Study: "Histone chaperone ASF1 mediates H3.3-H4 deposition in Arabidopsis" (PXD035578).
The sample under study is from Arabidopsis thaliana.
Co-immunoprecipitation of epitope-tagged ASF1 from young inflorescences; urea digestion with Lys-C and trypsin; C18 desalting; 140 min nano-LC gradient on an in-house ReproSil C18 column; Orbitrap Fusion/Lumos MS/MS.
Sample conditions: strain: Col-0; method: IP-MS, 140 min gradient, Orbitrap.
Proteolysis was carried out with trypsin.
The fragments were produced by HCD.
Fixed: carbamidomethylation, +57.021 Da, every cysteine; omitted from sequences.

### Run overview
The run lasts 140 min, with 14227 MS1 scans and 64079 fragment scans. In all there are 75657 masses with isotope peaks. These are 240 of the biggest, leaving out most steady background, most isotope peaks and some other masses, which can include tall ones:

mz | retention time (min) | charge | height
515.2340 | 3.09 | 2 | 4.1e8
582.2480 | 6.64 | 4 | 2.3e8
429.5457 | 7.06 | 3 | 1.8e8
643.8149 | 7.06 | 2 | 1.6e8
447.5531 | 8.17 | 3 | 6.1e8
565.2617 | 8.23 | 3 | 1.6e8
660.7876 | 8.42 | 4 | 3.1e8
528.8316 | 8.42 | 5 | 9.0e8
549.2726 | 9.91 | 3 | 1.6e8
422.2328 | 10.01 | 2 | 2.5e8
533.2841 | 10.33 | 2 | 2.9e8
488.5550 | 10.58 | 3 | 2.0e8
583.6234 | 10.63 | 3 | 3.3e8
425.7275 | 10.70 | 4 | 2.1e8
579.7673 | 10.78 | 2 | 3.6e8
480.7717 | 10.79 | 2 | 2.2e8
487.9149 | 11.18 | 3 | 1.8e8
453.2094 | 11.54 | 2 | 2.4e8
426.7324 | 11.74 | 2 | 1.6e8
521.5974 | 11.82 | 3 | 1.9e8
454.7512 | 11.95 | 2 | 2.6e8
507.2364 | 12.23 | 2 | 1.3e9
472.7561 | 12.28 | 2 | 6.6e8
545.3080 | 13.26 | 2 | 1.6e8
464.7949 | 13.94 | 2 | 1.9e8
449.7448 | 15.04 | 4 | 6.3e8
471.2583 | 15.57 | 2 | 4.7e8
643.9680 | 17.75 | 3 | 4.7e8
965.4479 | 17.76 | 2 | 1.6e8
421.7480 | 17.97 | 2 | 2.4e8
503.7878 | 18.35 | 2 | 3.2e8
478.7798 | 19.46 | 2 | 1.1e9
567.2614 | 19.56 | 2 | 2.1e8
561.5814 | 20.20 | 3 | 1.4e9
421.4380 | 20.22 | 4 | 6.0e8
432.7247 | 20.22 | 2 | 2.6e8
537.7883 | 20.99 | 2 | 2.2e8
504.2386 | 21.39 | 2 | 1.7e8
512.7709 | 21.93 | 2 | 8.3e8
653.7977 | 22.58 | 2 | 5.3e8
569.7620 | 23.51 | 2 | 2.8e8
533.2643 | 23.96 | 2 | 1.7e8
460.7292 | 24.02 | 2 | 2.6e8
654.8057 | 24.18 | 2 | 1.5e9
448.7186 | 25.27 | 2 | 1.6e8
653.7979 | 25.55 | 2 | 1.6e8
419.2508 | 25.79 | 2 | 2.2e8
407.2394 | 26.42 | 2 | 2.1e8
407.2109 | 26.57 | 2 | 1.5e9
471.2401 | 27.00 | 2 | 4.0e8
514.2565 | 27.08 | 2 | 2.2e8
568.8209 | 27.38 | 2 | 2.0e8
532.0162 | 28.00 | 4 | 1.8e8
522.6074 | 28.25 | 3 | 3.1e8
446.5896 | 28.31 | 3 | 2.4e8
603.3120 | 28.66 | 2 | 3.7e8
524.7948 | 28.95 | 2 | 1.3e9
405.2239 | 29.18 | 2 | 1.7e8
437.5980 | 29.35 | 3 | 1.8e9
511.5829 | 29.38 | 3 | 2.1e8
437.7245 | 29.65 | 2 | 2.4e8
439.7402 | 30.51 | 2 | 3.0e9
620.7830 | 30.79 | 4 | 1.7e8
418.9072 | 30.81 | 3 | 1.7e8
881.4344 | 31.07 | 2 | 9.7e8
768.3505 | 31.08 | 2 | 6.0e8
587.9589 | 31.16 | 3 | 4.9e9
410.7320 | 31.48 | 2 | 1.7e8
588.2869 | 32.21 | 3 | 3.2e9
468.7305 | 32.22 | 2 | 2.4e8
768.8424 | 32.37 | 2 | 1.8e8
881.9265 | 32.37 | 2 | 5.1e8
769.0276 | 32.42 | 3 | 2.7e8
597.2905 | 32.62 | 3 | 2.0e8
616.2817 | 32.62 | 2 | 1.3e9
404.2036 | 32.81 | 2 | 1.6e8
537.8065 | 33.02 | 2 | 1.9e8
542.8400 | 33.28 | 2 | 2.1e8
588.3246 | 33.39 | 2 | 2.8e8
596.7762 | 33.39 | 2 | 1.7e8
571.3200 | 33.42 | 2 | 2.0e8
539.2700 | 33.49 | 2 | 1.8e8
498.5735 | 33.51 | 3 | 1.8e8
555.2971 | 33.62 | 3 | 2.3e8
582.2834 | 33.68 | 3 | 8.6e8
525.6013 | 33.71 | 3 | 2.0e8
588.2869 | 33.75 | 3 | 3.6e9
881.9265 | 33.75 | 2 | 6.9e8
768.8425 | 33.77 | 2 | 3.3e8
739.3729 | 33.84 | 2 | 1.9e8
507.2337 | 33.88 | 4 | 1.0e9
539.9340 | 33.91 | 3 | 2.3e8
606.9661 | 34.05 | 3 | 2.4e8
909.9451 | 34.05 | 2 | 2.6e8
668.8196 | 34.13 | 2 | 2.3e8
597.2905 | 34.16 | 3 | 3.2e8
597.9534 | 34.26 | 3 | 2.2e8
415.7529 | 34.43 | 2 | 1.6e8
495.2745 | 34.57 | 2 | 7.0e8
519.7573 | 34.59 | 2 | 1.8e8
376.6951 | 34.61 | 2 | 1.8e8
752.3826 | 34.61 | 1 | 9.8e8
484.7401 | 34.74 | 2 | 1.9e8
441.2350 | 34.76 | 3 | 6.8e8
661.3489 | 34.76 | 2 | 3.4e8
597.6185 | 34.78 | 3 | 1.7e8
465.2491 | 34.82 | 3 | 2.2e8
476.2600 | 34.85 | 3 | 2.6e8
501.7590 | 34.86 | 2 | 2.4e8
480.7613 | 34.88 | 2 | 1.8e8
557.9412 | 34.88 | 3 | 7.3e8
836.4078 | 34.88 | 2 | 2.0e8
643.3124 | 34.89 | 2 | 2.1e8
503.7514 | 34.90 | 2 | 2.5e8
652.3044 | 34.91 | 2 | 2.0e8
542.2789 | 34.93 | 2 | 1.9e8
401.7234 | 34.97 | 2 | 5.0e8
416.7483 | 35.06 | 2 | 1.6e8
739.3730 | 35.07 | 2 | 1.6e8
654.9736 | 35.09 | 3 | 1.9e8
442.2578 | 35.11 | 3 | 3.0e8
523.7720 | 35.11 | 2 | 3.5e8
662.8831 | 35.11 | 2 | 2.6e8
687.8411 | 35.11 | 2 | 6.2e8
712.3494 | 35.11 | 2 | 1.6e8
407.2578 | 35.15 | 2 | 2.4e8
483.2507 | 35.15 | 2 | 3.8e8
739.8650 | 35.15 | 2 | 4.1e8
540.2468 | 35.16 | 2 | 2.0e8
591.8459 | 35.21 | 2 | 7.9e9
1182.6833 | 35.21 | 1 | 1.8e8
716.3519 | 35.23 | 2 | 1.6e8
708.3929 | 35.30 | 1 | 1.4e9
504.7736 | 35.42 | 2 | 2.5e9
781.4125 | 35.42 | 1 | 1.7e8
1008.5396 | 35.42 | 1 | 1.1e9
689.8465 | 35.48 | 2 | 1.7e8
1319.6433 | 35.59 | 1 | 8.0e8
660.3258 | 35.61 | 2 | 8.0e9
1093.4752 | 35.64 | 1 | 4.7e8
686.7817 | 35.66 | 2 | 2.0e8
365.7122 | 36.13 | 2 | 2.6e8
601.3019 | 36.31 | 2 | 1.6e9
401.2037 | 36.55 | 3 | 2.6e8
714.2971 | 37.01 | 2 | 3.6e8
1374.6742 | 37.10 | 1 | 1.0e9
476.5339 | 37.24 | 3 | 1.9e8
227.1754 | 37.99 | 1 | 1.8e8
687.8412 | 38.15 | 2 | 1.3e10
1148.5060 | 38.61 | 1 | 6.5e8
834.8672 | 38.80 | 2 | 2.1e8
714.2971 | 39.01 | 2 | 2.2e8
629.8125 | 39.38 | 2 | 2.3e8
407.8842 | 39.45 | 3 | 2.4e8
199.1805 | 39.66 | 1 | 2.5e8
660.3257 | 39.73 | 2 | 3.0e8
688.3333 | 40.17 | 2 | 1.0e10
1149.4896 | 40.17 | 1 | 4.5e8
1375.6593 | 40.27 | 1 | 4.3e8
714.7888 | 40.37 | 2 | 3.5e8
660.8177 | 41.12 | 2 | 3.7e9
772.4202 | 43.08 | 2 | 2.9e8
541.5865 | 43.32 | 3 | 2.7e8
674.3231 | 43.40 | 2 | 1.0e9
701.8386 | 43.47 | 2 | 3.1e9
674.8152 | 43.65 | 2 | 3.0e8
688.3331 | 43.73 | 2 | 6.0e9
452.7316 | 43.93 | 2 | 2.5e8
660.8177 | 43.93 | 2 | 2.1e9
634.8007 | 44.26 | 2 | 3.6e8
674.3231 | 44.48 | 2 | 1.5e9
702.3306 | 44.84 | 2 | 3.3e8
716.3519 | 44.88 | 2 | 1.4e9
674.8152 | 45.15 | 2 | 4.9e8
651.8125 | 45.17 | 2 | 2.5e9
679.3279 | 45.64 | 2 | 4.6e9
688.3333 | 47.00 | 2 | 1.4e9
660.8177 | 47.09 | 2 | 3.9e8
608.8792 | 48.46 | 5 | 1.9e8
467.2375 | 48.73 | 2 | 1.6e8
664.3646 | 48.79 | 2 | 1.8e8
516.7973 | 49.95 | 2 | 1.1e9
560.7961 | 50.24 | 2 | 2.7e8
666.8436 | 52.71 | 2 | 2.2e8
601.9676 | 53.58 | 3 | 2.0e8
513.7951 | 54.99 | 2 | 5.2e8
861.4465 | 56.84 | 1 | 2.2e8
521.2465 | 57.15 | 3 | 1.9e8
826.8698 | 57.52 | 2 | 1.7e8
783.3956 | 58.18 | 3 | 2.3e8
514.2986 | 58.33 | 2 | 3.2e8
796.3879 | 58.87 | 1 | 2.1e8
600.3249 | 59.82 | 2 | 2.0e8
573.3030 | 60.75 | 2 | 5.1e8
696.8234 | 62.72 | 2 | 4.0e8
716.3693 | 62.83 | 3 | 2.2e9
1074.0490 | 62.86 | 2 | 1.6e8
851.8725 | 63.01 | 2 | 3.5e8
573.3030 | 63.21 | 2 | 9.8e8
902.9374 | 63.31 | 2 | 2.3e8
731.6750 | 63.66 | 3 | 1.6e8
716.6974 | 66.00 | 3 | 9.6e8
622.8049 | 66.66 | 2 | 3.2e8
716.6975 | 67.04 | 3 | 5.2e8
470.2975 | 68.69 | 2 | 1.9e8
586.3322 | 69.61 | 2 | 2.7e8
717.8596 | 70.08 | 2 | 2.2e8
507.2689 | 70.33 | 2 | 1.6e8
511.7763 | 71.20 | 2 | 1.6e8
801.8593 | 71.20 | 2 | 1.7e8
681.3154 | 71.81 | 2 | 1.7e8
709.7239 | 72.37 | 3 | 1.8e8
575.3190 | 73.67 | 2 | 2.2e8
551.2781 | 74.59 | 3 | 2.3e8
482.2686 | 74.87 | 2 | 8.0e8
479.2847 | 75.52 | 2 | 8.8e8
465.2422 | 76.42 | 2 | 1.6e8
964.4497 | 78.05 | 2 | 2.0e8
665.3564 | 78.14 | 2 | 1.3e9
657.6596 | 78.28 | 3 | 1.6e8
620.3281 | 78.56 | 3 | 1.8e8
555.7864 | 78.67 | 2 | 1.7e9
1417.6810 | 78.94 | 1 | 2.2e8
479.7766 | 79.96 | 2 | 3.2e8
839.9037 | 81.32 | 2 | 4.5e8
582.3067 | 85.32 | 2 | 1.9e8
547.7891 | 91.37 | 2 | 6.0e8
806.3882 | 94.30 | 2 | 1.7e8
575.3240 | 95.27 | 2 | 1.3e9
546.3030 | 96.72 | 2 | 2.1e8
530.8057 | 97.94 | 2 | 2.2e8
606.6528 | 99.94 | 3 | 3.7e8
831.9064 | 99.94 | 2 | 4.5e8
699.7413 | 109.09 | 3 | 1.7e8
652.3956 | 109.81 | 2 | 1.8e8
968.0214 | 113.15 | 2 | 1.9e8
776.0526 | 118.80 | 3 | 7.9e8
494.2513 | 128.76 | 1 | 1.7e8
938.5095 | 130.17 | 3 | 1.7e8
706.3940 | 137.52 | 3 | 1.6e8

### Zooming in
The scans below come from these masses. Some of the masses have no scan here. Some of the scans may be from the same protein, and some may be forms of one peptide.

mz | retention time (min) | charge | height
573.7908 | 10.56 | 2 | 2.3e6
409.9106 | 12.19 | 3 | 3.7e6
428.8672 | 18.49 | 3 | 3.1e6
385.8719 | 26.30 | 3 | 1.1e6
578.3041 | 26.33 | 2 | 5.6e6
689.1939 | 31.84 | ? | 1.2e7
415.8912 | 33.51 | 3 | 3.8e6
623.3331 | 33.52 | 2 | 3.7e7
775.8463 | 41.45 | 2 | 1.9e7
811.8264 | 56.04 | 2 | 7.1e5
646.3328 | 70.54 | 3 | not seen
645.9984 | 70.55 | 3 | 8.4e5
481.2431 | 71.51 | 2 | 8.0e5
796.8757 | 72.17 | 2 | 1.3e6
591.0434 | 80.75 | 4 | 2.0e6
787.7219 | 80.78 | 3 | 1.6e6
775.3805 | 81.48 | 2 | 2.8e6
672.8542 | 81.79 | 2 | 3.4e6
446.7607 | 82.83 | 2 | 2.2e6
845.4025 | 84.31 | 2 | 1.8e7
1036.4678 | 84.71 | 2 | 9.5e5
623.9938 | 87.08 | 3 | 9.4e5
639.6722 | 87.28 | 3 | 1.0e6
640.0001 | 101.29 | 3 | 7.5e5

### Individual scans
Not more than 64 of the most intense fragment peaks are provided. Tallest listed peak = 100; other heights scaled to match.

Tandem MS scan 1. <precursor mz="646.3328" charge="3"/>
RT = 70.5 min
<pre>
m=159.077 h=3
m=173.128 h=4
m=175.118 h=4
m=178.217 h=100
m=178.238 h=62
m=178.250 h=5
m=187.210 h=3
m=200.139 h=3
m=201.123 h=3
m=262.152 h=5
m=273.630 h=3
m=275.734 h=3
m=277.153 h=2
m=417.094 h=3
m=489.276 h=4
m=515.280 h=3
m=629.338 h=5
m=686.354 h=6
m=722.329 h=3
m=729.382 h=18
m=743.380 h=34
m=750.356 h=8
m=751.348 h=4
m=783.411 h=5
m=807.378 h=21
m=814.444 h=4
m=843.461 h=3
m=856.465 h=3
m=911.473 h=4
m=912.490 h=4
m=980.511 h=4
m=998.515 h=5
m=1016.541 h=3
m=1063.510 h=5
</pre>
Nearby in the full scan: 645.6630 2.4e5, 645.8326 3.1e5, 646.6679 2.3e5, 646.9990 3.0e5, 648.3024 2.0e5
Rank 1: KATVDVDLSSLGGGM(ox)NISR at M+1
Conf.: 99%
Competing matches: none found
From: FHA domain-containing protein FHA2 (FHA2, Q9SFV2)
Labelled peaks:
  175.12 y1
  262.15 y2
  489.28 y4
  750.36 y7
  807.38 y8
  200.14 b2
  515.28 b5
  729.38 b7
  1016.54 b10
  629.34 y6-CH4SO
  686.35 y7-CH4SO
  743.38 y8-CH4SO
  856.47 y9-CH4SO
  911.47 b9-H2O
  998.52 b10-H2O

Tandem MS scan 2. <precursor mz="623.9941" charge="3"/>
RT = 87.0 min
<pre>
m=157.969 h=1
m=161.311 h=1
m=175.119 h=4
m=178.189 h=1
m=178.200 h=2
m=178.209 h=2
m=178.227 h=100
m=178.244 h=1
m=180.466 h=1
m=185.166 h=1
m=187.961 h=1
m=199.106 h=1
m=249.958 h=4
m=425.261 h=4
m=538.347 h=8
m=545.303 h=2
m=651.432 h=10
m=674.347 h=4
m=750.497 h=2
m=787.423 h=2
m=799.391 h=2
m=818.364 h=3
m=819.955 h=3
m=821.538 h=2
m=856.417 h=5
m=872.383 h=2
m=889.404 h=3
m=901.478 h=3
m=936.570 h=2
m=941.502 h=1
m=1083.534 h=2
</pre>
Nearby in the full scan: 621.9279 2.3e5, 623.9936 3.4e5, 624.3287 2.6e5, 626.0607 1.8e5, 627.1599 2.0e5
Rank 1: LRGEDLDGLNLEELQR
Conf.: 90%
Competing matches: none found
From: MADS-box protein AGL24 (AGL24, O82794)
Labelled peaks:
  175.12 y1
  545.30 y4
  674.35 y5
  787.42 y6
  901.48 y7
  799.39 b7
  856.42 b8
  1083.53 b10

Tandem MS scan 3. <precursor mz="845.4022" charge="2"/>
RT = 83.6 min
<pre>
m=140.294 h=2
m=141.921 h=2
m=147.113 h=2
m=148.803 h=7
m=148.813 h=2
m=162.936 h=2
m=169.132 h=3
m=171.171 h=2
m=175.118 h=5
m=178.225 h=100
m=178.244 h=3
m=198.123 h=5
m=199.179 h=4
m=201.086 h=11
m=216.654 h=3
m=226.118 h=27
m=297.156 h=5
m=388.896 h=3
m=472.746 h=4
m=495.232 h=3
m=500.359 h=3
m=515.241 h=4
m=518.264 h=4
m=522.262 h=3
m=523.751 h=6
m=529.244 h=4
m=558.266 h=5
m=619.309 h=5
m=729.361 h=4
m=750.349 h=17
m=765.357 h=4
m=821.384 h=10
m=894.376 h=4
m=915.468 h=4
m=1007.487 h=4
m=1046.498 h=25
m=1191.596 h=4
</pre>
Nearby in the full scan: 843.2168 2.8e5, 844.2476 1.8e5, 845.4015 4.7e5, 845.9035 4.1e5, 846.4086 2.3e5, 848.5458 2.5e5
Rank 1: no reliable match

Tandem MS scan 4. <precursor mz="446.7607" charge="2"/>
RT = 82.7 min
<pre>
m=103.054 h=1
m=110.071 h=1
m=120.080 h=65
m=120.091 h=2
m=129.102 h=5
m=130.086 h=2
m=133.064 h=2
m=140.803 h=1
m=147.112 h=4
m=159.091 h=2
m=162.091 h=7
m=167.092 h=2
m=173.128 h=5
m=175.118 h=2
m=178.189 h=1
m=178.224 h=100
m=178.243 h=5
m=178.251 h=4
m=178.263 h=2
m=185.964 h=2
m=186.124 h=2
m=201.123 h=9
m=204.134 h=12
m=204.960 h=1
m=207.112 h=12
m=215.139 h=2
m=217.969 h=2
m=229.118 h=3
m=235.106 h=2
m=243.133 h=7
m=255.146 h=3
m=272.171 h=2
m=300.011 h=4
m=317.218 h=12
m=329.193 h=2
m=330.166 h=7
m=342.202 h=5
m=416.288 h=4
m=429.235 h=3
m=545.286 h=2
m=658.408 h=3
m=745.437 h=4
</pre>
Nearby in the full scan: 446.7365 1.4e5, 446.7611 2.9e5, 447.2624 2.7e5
Rank 1: FSLEVLGK
Conf.: 99%
Competing matches: none found
From: FHA domain-containing protein FHA2 (FHA2, Q9SFV2) (or a close relative)
Labelled peaks:
  147.11 y1
  204.13 y2
  317.22 y3
  416.29 y4
  658.41 y6
  745.44 y7
  235.11 b2
  129.10 y1-H2O
  130.09 y1-NH3
  186.12 y2-H2O
  207.11 a2
  330.17 int(SLE)
  342.20 int(LEV)
  429.24 int(SLEV)
  120.08 imm. F

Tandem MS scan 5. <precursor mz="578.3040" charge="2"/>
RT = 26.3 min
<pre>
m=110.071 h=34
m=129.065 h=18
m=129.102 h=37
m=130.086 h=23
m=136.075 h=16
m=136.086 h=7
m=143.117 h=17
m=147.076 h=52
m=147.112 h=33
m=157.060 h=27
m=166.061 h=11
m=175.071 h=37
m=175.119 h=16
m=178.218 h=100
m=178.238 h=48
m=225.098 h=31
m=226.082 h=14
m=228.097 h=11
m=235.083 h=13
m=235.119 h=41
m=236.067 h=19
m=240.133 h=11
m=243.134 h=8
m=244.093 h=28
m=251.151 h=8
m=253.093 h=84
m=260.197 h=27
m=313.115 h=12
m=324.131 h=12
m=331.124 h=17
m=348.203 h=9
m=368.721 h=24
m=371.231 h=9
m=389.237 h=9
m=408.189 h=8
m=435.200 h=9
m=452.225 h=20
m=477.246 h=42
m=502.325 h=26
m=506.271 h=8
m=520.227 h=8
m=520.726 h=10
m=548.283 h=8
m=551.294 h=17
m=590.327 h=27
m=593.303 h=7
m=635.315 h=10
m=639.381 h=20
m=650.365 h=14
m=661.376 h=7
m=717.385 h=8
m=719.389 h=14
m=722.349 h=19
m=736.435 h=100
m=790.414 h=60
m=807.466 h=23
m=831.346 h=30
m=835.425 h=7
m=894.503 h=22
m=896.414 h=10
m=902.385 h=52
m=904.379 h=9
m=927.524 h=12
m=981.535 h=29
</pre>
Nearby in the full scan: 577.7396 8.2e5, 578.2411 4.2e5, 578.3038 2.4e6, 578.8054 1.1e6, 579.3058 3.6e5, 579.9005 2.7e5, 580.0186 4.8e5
Rank 1: SSSSAPHLEIK
Conf.: 99%
Competing matches: none found
From: Transcription factor HY5 (HY5, O24646)
Labelled peaks:
  147.11 y1
  260.20 y2
  389.24 y3
  502.33 y4
  639.38 y5
  736.44 y6
  368.72 y6²⁺
  807.47 y7
  894.50 y8
  981.54 y9
  175.07 b2
  896.41 b9
  129.10 y1-H2O
  130.09 y1-NH3
  371.23 y3-H2O
  157.06 b2-H2O
  244.09 b3-H2O
  331.12 b4-H2O
  147.08 a2
  348.20 int(PHL)
  477.25 int(PHLE)
  590.33 int(PHLEI)
  110.07 imm. H

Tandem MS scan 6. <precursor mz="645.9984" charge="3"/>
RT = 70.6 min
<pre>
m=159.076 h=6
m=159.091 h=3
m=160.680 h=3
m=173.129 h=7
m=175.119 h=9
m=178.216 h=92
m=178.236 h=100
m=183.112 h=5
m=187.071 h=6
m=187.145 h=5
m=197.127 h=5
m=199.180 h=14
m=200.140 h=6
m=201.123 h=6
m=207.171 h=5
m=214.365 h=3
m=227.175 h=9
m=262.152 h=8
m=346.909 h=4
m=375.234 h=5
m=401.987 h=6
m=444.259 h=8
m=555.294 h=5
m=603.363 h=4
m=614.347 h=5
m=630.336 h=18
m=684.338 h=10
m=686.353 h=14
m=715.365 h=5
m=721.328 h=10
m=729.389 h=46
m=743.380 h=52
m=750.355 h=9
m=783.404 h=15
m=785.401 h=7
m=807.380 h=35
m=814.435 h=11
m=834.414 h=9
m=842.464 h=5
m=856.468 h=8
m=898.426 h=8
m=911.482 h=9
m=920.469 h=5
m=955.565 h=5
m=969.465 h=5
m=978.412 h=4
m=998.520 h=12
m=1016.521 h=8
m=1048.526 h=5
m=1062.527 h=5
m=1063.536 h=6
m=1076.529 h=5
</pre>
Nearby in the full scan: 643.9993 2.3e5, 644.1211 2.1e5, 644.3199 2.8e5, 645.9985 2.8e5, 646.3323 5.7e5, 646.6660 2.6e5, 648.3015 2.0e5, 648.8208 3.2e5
Rank 1: KATVDVDLSSLGGGM(ox)NISR
Conf.: 99%
Competing matches: none found
From: FHA domain-containing protein FHA2 (FHA2, Q9SFV2)
Labelled peaks:
  175.12 y1
  262.15 y2
  375.23 y3
  750.36 y7
  807.38 y8
  920.47 y9
  200.14 b2
  614.35 b6
  729.39 b7
  842.46 b8
  1016.52 b10
  743.38 y8-CH4SO
  856.47 y9-CH4SO
  1076.53 y11-H2O
  183.11 b2-NH3
  911.48 b9-H2O
  998.52 b10-H2O
  715.37 b15-H2O²⁺

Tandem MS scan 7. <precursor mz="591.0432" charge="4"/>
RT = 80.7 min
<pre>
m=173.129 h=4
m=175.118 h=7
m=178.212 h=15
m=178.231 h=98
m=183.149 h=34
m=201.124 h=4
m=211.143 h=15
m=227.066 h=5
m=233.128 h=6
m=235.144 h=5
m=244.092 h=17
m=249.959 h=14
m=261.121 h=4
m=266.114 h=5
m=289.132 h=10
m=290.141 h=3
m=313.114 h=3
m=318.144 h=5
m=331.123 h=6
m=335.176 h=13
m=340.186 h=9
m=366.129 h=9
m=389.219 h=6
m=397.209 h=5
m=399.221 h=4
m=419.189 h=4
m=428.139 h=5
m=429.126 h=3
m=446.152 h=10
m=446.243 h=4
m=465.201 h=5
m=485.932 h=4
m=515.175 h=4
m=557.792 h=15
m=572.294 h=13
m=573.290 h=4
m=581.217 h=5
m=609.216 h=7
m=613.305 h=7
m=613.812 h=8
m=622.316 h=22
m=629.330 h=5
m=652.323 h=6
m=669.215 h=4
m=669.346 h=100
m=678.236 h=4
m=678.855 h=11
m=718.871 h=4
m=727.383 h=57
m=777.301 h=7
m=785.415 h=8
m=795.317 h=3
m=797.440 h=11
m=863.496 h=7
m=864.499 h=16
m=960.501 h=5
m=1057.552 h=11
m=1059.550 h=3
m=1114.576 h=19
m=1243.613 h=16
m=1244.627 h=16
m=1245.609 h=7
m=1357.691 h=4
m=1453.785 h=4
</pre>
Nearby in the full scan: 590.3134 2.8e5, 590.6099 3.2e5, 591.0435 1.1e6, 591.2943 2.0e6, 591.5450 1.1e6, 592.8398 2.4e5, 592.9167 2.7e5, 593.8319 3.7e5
Rank 1: DQSDYVSIPIEGPYKPPHYR
Conf.: 99%
Competing matches: none found
From: Adenosylhomocysteinase 1 (SAHH1, O23255)
Labelled peaks:
  175.12 y1
  572.29 y4
  669.35 y5
  335.18 y5²⁺
  797.44 y6
  399.22 y6²⁺
  960.50 y7
  1057.55 y8
  1114.58 y9
  557.79 y9²⁺
  1243.61 y10
  622.32 y10²⁺
  678.86 y11²⁺
  727.38 y12²⁺
  1059.55 y18²⁺
  244.09 b2
  331.12 b3
  446.15 b4
  609.22 b5
  795.32 b7
  652.32 y5-NH3
  613.31 y10-H2O²⁺
  613.81 y10-NH3²⁺
  718.87 y12-NH3²⁺
  227.07 b2-NH3
  313.11 b3-H2O
  428.14 b4-H2O
  429.13 b4-NH3
  777.30 b7-H2O
  581.22 a5
  173.13 int(SI-CO)
  183.15 int(IP-CO)
  201.12 int(SI)
  211.14 int(IP)
  233.13 int(PY-CO)
  261.12 int(PY)
  318.14 int(GPY)
  340.19 int(PIE)
  366.13 int(SDY)
  389.22 int(PYK)
  397.21 int(PIEG)
  1244.63 y10 iso1

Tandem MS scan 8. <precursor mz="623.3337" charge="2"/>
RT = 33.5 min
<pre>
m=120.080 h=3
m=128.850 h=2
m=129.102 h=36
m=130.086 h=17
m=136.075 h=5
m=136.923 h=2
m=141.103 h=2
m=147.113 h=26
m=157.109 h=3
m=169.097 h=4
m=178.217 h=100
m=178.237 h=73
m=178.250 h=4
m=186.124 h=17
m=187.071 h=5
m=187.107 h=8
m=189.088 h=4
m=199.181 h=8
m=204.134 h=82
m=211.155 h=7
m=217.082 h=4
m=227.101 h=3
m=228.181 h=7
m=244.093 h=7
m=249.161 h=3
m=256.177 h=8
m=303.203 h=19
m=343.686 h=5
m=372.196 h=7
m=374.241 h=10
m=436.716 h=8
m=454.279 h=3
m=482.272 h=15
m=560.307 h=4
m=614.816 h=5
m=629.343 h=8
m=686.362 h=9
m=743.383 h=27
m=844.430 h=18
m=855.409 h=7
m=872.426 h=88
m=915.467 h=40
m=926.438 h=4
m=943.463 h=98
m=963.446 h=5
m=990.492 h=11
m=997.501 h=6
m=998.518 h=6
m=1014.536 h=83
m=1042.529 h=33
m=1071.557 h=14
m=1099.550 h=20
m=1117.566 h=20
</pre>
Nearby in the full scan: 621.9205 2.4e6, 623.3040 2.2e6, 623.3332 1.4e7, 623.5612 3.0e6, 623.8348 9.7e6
Rank 1: RVPEFGGEAVGK
Conf.: 99%
Competing matches: none found
From: Transcription factor HY5 (HY5, O24646)
Labelled peaks:
  147.11 y1
  204.13 y2
  303.20 y3
  374.24 y4
  560.31 y6
  990.49 y10
  256.18 b2
  482.27 b4
  629.34 b5
  686.36 b6
  343.69 b6²⁺
  743.38 b7
  372.20 b7²⁺
  872.43 b8
  436.72 b8²⁺
  943.46 b9
  1042.53 b10
  1099.55 b11
  129.10 y1-H2O
  130.09 y1-NH3
  186.12 y2-H2O
  187.11 y2-NH3
  1071.56 y11-H2O
  926.44 b9-NH3
  228.18 a2
  454.28 a4
  844.43 a8
  915.47 a9
  1014.54 a10
  614.82 parent-NH3²⁺
  187.07 int(GE)
  227.10 int(PE)
  244.09 int(GGE)
  120.08 imm. F

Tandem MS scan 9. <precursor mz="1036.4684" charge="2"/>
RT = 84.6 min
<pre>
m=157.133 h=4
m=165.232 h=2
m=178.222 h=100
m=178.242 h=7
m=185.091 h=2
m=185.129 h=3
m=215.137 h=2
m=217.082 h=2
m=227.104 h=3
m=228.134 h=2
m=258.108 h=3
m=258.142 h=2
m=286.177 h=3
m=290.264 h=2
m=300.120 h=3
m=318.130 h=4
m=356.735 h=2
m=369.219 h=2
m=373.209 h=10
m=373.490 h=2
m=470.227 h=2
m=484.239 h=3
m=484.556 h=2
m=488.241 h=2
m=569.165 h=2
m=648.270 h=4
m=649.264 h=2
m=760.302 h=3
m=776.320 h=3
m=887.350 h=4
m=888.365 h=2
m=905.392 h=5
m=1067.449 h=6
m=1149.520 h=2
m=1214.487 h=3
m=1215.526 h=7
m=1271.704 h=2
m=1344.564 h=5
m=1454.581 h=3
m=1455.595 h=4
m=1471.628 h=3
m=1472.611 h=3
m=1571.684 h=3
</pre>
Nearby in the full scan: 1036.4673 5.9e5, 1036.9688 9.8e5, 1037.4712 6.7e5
Rank 1: ALTTDVQEFYQQCDPEK
Conf.: 99%
Competing matches: none found
From: PHD finger protein ALFIN-LIKE 3 (AL3, Q9M2B4)
Labelled peaks:
  373.21 y3
  488.24 y4
  648.27 y5
  776.32 y6
  1067.45 y8
  1471.63 y11
  185.13 b2
  286.18 b3
  258.14 y2-H2O
  470.23 y4-H2O
  887.35 y7-NH3
  1454.58 y11-NH3
  369.22 b4-H2O
  484.24 b5-H2O
  157.13 a2
  300.12 int(TTD-H2O)
  318.13 int(TTD)
  1455.60 y11-NH3 iso1

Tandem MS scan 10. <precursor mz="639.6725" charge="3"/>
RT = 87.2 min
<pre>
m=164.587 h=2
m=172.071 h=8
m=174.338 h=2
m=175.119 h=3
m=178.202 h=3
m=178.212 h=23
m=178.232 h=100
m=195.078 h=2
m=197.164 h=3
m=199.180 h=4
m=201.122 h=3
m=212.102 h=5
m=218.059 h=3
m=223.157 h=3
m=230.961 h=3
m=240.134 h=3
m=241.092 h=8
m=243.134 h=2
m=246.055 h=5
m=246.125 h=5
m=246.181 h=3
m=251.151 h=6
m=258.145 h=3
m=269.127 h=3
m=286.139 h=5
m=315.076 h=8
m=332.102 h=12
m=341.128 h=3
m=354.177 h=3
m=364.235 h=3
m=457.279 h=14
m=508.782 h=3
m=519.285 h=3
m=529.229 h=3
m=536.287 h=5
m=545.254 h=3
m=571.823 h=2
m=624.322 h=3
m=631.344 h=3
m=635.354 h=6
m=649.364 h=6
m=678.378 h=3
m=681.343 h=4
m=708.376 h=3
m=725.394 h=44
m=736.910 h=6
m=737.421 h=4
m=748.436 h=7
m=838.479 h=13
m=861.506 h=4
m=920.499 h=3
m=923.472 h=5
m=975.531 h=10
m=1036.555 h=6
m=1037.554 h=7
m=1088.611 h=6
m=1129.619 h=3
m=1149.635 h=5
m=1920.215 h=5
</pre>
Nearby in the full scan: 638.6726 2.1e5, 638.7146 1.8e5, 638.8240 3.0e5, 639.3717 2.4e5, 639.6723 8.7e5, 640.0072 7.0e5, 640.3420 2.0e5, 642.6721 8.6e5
Rank 1: NGCLVEGVLHLPGNPNVK
Conf.: 99%
Competing matches: none found
From: FHA domain-containing protein FHA2 (FHA2, Q9SFV2)
Labelled peaks:
  246.18 y2
  457.28 y4
  725.39 y7
  838.48 y8
  975.53 y9
  1088.61 y10
  736.91 y14²⁺
  172.07 b2
  332.10 b3
  708.38 y7-NH3
  678.38 y13-H2O²⁺
  315.08 b3-NH3
  286.14 int(VEG)
  364.24 int(LHL)

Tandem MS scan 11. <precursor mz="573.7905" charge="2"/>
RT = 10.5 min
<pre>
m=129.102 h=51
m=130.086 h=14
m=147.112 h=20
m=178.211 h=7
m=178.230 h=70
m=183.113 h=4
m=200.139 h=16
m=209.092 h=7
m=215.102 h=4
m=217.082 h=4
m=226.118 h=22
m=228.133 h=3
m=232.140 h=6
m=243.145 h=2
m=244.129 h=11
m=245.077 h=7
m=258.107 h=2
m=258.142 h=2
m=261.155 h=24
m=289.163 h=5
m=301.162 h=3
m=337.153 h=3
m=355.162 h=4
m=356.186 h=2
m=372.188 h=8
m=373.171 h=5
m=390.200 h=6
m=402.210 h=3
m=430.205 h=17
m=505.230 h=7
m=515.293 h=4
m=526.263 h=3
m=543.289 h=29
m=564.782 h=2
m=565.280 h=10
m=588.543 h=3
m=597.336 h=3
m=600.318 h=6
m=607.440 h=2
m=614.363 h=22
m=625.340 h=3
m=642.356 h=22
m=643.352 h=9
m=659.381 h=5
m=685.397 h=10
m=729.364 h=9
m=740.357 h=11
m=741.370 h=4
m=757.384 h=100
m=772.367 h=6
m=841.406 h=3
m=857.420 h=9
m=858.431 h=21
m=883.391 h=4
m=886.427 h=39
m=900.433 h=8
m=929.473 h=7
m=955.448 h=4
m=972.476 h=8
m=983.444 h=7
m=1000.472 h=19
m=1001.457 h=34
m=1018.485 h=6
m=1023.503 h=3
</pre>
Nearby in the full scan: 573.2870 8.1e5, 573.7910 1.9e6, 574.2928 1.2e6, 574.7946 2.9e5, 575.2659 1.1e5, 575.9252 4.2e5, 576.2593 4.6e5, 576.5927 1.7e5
Rank 1: RGSELVDENK
Conf.: 99%
Competing matches: none found
From: MADS-box protein AGL24 (AGL24, O82794)
Labelled peaks:
  147.11 y1
  261.16 y2
  390.20 y3
  505.23 y4
  301.16 b3
  430.21 b4
  543.29 b5
  642.36 b6
  757.38 b7
  886.43 b8
  1000.47 b9
  129.10 y1-H2O
  130.09 y1-NH3
  243.15 y2-H2O
  244.13 y2-NH3
  372.19 y3-H2O
  373.17 y3-NH3
  972.48 y9-H2O
  526.26 b5-NH3
  740.36 b7-NH3
  983.44 b9-NH3
  402.21 a4
  515.29 a5
  614.36 a6
  858.43 a8
  564.78 parent-H2O²⁺
  565.28 parent-NH3²⁺
  215.10 int(VD)
  217.08 int(SE)
  245.08 int(DE)

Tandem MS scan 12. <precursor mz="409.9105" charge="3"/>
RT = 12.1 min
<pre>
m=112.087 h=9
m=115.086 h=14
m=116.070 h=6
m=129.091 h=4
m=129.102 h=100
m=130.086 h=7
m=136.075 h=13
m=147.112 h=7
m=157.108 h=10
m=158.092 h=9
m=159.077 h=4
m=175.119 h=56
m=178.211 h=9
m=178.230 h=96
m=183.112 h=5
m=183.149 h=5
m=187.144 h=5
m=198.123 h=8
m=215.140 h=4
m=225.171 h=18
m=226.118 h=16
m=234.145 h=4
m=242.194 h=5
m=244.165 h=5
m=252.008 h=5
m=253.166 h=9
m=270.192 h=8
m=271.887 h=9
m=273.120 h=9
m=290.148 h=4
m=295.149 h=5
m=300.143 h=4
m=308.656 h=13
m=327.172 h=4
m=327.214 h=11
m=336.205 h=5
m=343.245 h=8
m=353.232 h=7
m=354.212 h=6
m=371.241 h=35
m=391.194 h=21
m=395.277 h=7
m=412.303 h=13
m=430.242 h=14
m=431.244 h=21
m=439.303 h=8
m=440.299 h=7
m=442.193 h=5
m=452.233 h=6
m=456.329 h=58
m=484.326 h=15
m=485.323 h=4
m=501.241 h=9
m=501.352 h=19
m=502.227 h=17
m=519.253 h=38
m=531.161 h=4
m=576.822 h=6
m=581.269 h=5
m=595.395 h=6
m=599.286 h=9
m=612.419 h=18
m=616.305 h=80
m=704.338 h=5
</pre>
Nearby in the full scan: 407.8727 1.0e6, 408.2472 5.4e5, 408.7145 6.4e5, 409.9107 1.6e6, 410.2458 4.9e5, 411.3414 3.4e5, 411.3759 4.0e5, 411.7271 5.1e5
Rank 1: RITIKPQTDR
Conf.: 99%
Competing matches: none found
From: Adenosylhomocysteinase 1 (SAHH1, O23255) (or a close relative)
Labelled peaks:
  175.12 y1
  290.15 y2
  391.19 y3
  519.25 y4
  616.31 y5
  308.66 y5²⁺
  270.19 b2
  371.24 b3
  484.33 b4
  612.42 b5
  157.11 y1-H2O
  158.09 y1-NH3
  273.12 y2-NH3
  501.24 y4-H2O
  502.23 y4-NH3
  599.29 y5-NH3
  300.14 y5-NH3²⁺
  253.17 b2-NH3
  353.23 b3-H2O
  354.21 b3-NH3
  595.40 b5-NH3
  242.19 a2
  343.25 a3
  456.33 a4
  187.14 int(IT-CO)
  198.12 int(PQ-CO)
  215.14 int(IT)
  226.12 int(PQ)
  442.19 int(PQTD)
  112.09 imm. R-NH3

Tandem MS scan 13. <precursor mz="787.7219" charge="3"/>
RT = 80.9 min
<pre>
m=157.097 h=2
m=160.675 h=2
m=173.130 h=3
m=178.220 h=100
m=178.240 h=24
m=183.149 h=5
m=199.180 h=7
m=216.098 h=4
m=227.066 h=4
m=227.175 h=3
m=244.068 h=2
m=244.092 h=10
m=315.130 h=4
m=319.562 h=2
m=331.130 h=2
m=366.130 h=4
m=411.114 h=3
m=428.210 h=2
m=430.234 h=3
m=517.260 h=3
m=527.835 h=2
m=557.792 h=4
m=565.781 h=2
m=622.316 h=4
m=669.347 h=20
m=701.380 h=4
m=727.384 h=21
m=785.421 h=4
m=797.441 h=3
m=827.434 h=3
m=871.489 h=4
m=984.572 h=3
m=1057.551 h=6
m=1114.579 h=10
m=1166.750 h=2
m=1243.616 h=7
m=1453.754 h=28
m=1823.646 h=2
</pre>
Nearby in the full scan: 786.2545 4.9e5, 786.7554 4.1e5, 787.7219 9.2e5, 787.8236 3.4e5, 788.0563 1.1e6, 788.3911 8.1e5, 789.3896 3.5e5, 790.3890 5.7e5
Same neutral mass as scan 7, in a different charge state and at about the same time. The peaks in common include that scan's y5, y6, y8, y9, y9²⁺, y10, y10²⁺ and y12²⁺.
Rank 1: DQSDYVSIPIEGPYKPPHYR
Conf.: 90%
Competing matches: none found
From: Adenosylhomocysteinase 1 (SAHH1, O23255)
Labelled peaks:
  669.35 y5
  797.44 y6
  1057.55 y8
  1114.58 y9
  557.79 y9²⁺
  1243.62 y10
  622.32 y10²⁺
  1453.75 y12
  727.38 y12²⁺
  827.43 y14²⁺
  244.09 b2
  331.13 b3
  227.07 b2-NH3
  216.10 a2
  366.13 int(SDY)

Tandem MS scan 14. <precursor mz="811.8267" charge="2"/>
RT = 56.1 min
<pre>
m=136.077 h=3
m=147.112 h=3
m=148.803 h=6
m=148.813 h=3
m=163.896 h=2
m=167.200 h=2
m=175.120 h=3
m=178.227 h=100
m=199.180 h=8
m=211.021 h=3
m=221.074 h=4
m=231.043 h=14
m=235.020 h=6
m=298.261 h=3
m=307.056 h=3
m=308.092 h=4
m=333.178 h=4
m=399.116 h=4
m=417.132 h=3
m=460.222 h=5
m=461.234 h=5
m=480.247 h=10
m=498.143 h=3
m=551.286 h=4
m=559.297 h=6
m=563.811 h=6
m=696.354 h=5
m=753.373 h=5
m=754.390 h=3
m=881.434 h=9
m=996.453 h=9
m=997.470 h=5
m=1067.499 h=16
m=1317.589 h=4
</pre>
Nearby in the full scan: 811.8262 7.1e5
Rank 1: unidentified

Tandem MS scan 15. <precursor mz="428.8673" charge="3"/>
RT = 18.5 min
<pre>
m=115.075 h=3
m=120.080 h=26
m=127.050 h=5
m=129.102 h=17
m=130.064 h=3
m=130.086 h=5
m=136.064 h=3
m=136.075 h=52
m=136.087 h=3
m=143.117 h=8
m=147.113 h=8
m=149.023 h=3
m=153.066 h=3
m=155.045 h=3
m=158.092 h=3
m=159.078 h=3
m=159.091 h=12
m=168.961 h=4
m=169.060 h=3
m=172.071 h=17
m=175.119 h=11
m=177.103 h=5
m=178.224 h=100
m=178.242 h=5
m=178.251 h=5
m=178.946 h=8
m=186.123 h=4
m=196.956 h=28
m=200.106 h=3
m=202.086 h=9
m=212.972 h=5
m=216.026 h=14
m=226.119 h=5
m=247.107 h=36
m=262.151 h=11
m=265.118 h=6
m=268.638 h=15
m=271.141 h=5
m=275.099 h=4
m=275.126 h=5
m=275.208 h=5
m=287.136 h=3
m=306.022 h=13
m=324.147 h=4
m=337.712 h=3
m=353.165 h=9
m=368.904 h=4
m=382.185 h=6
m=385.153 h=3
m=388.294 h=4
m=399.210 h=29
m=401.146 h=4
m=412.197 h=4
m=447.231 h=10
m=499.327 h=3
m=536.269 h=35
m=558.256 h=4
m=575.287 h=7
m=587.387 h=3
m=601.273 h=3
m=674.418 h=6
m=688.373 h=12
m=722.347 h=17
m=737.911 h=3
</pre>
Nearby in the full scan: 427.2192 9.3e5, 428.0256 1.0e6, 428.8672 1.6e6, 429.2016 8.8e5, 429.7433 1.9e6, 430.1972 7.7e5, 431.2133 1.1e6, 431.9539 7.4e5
Rank 1: EYGNVWHHSR
Conf.: 99%
Competing matches: none found
From: FHA domain-containing protein FHA2 (FHA2, Q9SFV2)
Labelled peaks:
  175.12 y1
  262.15 y2
  399.21 y3
  200.11 y3²⁺
  536.27 y4
  268.64 y4²⁺
  722.35 y5
  158.09 y1-NH3
  382.19 y3-NH3
  353.17 y5-NH3²⁺
  265.12 a2
  271.14 int(GNV)
  136.08 imm. Y
  159.09 imm. W

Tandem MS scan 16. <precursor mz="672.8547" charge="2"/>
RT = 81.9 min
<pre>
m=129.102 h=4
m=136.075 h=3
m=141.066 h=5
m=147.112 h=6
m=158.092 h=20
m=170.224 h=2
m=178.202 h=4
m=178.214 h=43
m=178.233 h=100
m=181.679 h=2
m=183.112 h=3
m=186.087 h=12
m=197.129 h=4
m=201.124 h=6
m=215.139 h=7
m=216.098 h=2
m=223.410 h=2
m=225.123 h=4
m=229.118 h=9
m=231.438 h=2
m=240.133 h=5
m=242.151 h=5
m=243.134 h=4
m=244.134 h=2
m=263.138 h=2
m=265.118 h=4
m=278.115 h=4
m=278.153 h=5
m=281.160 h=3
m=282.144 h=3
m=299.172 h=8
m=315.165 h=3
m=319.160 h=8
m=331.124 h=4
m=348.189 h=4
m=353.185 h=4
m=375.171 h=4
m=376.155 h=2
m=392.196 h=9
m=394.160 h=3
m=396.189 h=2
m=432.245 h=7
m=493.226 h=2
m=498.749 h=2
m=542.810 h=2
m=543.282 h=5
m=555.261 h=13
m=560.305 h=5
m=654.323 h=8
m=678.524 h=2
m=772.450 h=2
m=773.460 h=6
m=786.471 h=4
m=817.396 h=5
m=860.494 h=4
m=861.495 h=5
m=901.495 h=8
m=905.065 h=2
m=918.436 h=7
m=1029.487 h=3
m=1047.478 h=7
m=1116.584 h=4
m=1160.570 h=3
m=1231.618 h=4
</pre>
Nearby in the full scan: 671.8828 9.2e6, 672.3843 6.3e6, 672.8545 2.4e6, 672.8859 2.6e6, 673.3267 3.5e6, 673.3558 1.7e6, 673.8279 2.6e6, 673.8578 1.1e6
Rank 1: LDSQDLLQIGDK
Conf.: 99%
Competing matches: none found
From: FHA domain-containing protein FHA2 (FHA2, Q9SFV2) (or a close relative)
Labelled peaks:
  147.11 y1
  319.16 y3
  432.25 y4
  560.31 y5
  786.47 y7
  901.50 y8
  1116.58 y10
  1231.62 y11
  229.12 b2
  129.10 y1-H2O
  244.13 y2-H2O
  543.28 y5-NH3
  201.12 a2
Probably co-isolated: NALETYVYNMK (2+, m/z 673.33): b2 186.09, y2 278.15, b3 299.17, y3 392.20, y4 555.26, y5 654.32, y6 817.40, y7 918.44, y8 1047.48, y9 1160.57

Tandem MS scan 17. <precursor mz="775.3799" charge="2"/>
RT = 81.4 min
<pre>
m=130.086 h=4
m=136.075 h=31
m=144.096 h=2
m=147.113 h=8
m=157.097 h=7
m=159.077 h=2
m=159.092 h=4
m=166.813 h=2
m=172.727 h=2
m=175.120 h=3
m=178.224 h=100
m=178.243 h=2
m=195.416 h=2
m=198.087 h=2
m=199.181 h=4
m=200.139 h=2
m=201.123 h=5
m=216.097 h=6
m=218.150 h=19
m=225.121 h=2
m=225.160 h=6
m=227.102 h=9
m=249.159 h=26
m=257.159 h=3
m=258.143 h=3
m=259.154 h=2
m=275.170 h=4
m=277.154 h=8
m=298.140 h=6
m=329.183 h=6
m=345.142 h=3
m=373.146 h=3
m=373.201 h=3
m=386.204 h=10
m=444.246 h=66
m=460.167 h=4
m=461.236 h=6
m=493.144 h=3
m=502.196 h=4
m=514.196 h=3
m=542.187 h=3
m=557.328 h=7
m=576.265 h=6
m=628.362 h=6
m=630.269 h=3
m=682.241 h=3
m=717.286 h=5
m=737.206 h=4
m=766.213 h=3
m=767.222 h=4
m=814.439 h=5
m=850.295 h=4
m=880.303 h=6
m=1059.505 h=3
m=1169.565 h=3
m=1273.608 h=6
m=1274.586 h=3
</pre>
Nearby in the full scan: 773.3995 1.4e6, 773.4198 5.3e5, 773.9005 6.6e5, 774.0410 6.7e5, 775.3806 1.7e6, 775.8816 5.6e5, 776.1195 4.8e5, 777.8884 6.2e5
Rank 1: YLSQEDWAIPEAK
Conf.: 99%
Competing matches: none found
From: FHA domain-containing protein FHA2 (FHA2, Q9SFV2)
Labelled peaks:
  147.11 y1
  218.15 y2
  444.25 y4
  557.33 y5
  628.36 y6
  814.44 y7
  1273.61 y11
  277.15 b2
  130.09 y1-NH3
  200.14 y2-H2O
  201.12 y2-NH3
  329.18 y3-H2O
  249.16 a2
  198.09 int(SQ-H2O)
  216.10 int(SQ)
  227.10 int(PE)
  298.14 int(PEA)
  345.14 int(SQE)
  460.17 int(SQED)
  502.20 int(EDWA)
  136.08 imm. Y
  159.09 imm. W

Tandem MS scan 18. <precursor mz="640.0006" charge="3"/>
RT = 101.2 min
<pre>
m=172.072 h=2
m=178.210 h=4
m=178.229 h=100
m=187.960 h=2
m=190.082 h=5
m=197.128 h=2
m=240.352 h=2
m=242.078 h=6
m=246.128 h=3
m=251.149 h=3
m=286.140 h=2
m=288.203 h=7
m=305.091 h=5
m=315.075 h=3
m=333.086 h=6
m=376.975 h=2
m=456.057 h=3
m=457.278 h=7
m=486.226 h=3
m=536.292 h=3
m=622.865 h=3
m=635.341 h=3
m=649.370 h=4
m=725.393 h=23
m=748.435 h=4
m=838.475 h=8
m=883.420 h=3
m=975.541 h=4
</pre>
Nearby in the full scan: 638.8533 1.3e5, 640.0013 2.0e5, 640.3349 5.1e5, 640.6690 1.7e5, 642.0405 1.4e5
Against scan 10, the neutral mass is about 0.98 Da heavier. Recurring here: scan 10's y4, y7, y8 and y9. Shifted by that mass: that scan's b3 to 333.09.
Rank 1: N(deam)GCLVEGVLHLPGNPNVK
Conf.: 90%
Competing matches: none found
From: FHA domain-containing protein FHA2 (FHA2, Q9SFV2)
Labelled peaks:
  457.28 y4
  725.39 y7
  838.48 y8
  975.54 y9
  622.87 y12²⁺
  333.09 b3
  536.29 y10-NH3²⁺
  315.08 b3-H2O
  305.09 a3
  286.14 int(VEG)

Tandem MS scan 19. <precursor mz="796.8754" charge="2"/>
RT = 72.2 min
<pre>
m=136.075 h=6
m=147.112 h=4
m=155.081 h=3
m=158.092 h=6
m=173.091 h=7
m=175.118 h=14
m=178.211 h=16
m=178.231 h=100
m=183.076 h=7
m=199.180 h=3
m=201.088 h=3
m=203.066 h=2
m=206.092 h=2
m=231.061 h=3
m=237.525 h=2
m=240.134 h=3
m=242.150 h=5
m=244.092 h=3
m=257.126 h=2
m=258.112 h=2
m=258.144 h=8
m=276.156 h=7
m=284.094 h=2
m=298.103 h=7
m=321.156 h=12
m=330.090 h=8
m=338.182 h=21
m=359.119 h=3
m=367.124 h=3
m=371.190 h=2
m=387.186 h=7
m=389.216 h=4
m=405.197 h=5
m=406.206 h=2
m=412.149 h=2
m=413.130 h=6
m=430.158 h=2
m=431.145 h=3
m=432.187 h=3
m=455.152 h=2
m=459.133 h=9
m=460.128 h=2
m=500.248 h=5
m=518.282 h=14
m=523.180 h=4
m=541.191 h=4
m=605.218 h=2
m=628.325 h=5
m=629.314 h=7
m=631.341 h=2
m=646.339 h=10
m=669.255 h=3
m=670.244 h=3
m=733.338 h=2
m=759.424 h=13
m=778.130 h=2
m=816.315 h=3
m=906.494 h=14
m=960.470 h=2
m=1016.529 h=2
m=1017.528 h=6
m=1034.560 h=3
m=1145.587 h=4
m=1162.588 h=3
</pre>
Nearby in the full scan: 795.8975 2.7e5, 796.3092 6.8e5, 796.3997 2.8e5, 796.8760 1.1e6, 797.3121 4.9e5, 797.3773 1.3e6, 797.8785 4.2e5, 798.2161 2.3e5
Rank 1: EADDQQFLQLEEK
Conf.: 99%
Competing matches: none found
From: FHA domain-containing protein FHA2 (FHA2, Q9SFV2)
Labelled peaks:
  147.11 y1
  276.16 y2
  405.20 y3
  518.28 y4
  646.34 y5
  759.42 y6
  906.49 y7
  1034.56 y8
  1162.59 y9
  201.09 b2
  431.15 b4
  258.14 y2-H2O
  387.19 y3-H2O
  628.33 y5-H2O
  629.31 y5-NH3
  1016.53 y8-H2O
  1017.53 y8-NH3
  1145.59 y9-NH3
  183.08 b2-H2O
  298.10 b3-H2O
  413.13 b4-H2O
  541.19 b5-H2O
  669.26 b6-H2O
  670.24 b6-NH3
  816.32 b7-H2O
  173.09 a2
  359.12 int(DDQ)
  371.19 int(QLE)
  389.22 int(QFL)
  430.16 int(ADDQ)

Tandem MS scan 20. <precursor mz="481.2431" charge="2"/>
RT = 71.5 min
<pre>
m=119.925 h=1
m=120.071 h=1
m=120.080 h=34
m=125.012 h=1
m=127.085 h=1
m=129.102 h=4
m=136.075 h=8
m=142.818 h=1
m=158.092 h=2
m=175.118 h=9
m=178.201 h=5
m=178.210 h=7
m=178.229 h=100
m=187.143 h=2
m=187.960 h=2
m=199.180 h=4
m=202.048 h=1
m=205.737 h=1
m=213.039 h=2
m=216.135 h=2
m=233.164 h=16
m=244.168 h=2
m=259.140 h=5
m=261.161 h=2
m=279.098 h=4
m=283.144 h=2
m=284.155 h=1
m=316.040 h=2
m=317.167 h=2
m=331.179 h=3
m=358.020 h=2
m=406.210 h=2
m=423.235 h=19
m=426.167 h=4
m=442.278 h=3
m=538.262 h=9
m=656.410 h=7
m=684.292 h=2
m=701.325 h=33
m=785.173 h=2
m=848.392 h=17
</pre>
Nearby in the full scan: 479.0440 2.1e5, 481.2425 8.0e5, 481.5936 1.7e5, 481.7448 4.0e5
Rank 1: IFYDFTR
Conf.: 95%
Competing matches: none found
From: FHA domain-containing protein FHA2 (FHA2, Q9SFV2) (or a close relative)
Labelled peaks:
  175.12 y1
  423.24 y3
  538.26 y4
  701.33 y5
  848.39 y6
  261.16 b2
  158.09 y1-NH3
  259.14 y2-NH3
  684.29 y5-NH3
  406.21 b3-H2O
  233.16 a2
  279.10 int(YD)
  426.17 int(FYD)
  120.08 imm. F
  136.08 imm. Y

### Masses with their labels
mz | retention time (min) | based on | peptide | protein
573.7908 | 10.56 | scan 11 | RGSELVDENK | AGL24
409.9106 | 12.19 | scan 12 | RITIKPQTDR | SAHH1 (or a close relative)
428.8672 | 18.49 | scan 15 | EYGNVWHHSR | FHA2
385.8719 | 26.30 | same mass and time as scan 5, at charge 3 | SSSSAPHLEIK | HY5
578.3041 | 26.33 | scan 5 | SSSSAPHLEIK | HY5
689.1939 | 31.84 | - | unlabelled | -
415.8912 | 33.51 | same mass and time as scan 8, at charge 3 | RVPEFGGEAVGK | HY5
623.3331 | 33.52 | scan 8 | RVPEFGGEAVGK | HY5
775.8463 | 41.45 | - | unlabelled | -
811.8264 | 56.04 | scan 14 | unlabelled | -
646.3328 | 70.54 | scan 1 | KATVDVDLSSLGGGM(ox)NISR at M+1 | FHA2
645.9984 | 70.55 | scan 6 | KATVDVDLSSLGGGM(ox)NISR | FHA2
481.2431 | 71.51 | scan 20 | IFYDFTR | FHA2 (or a close relative)
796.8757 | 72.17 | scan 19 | EADDQQFLQLEEK | FHA2
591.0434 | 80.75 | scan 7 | DQSDYVSIPIEGPYKPPHYR | SAHH1
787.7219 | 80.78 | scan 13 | DQSDYVSIPIEGPYKPPHYR | SAHH1
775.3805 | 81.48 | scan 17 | YLSQEDWAIPEAK | FHA2
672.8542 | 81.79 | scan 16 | LDSQDLLQIGDK | FHA2 (or a close relative)
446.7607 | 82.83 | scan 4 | FSLEVLGK | FHA2 (or a close relative)
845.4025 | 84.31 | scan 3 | unlabelled | -
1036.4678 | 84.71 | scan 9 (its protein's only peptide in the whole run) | ALTTDVQEFYQQCDPEK | AL3 (rests on one peptide)
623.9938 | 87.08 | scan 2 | LRGEDLDGLNLEELQR | AGL24
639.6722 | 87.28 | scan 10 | NGCLVEGVLHLPGNPNVK | FHA2
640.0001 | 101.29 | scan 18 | N(deam)GCLVEGVLHLPGNPNVK | FHA2

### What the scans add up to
- Scans 1, 4, 6, 10, 15, 16, 17, 18, 19 and 20: 8 peptides of FHA domain-containing protein FHA2 (FHA2, Q9SFV2). These scans cover residues 40-58, 63-69, 72-109, 211-223, 255-264 and 268-280 of its 320 residues. 3 of the peptides could also come from a close relative.
- Scans 2 and 11: 2 peptides of MADS-box protein AGL24 (AGL24, O82794). These scans cover residues 111-126 and 156-165 of its 220 residues.
- Scans 5 and 8: 2 peptides of Transcription factor HY5 (HY5, O24646). These scans cover residues 21-31 and 42-53 of its 168 residues.
- Scans 7, 12 and 13: 2 peptides of Adenosylhomocysteinase 1 (SAHH1, O23255). These scans cover residues 368-377 and 465-484 of its 485 residues. 1 of the peptides could also come from a close relative.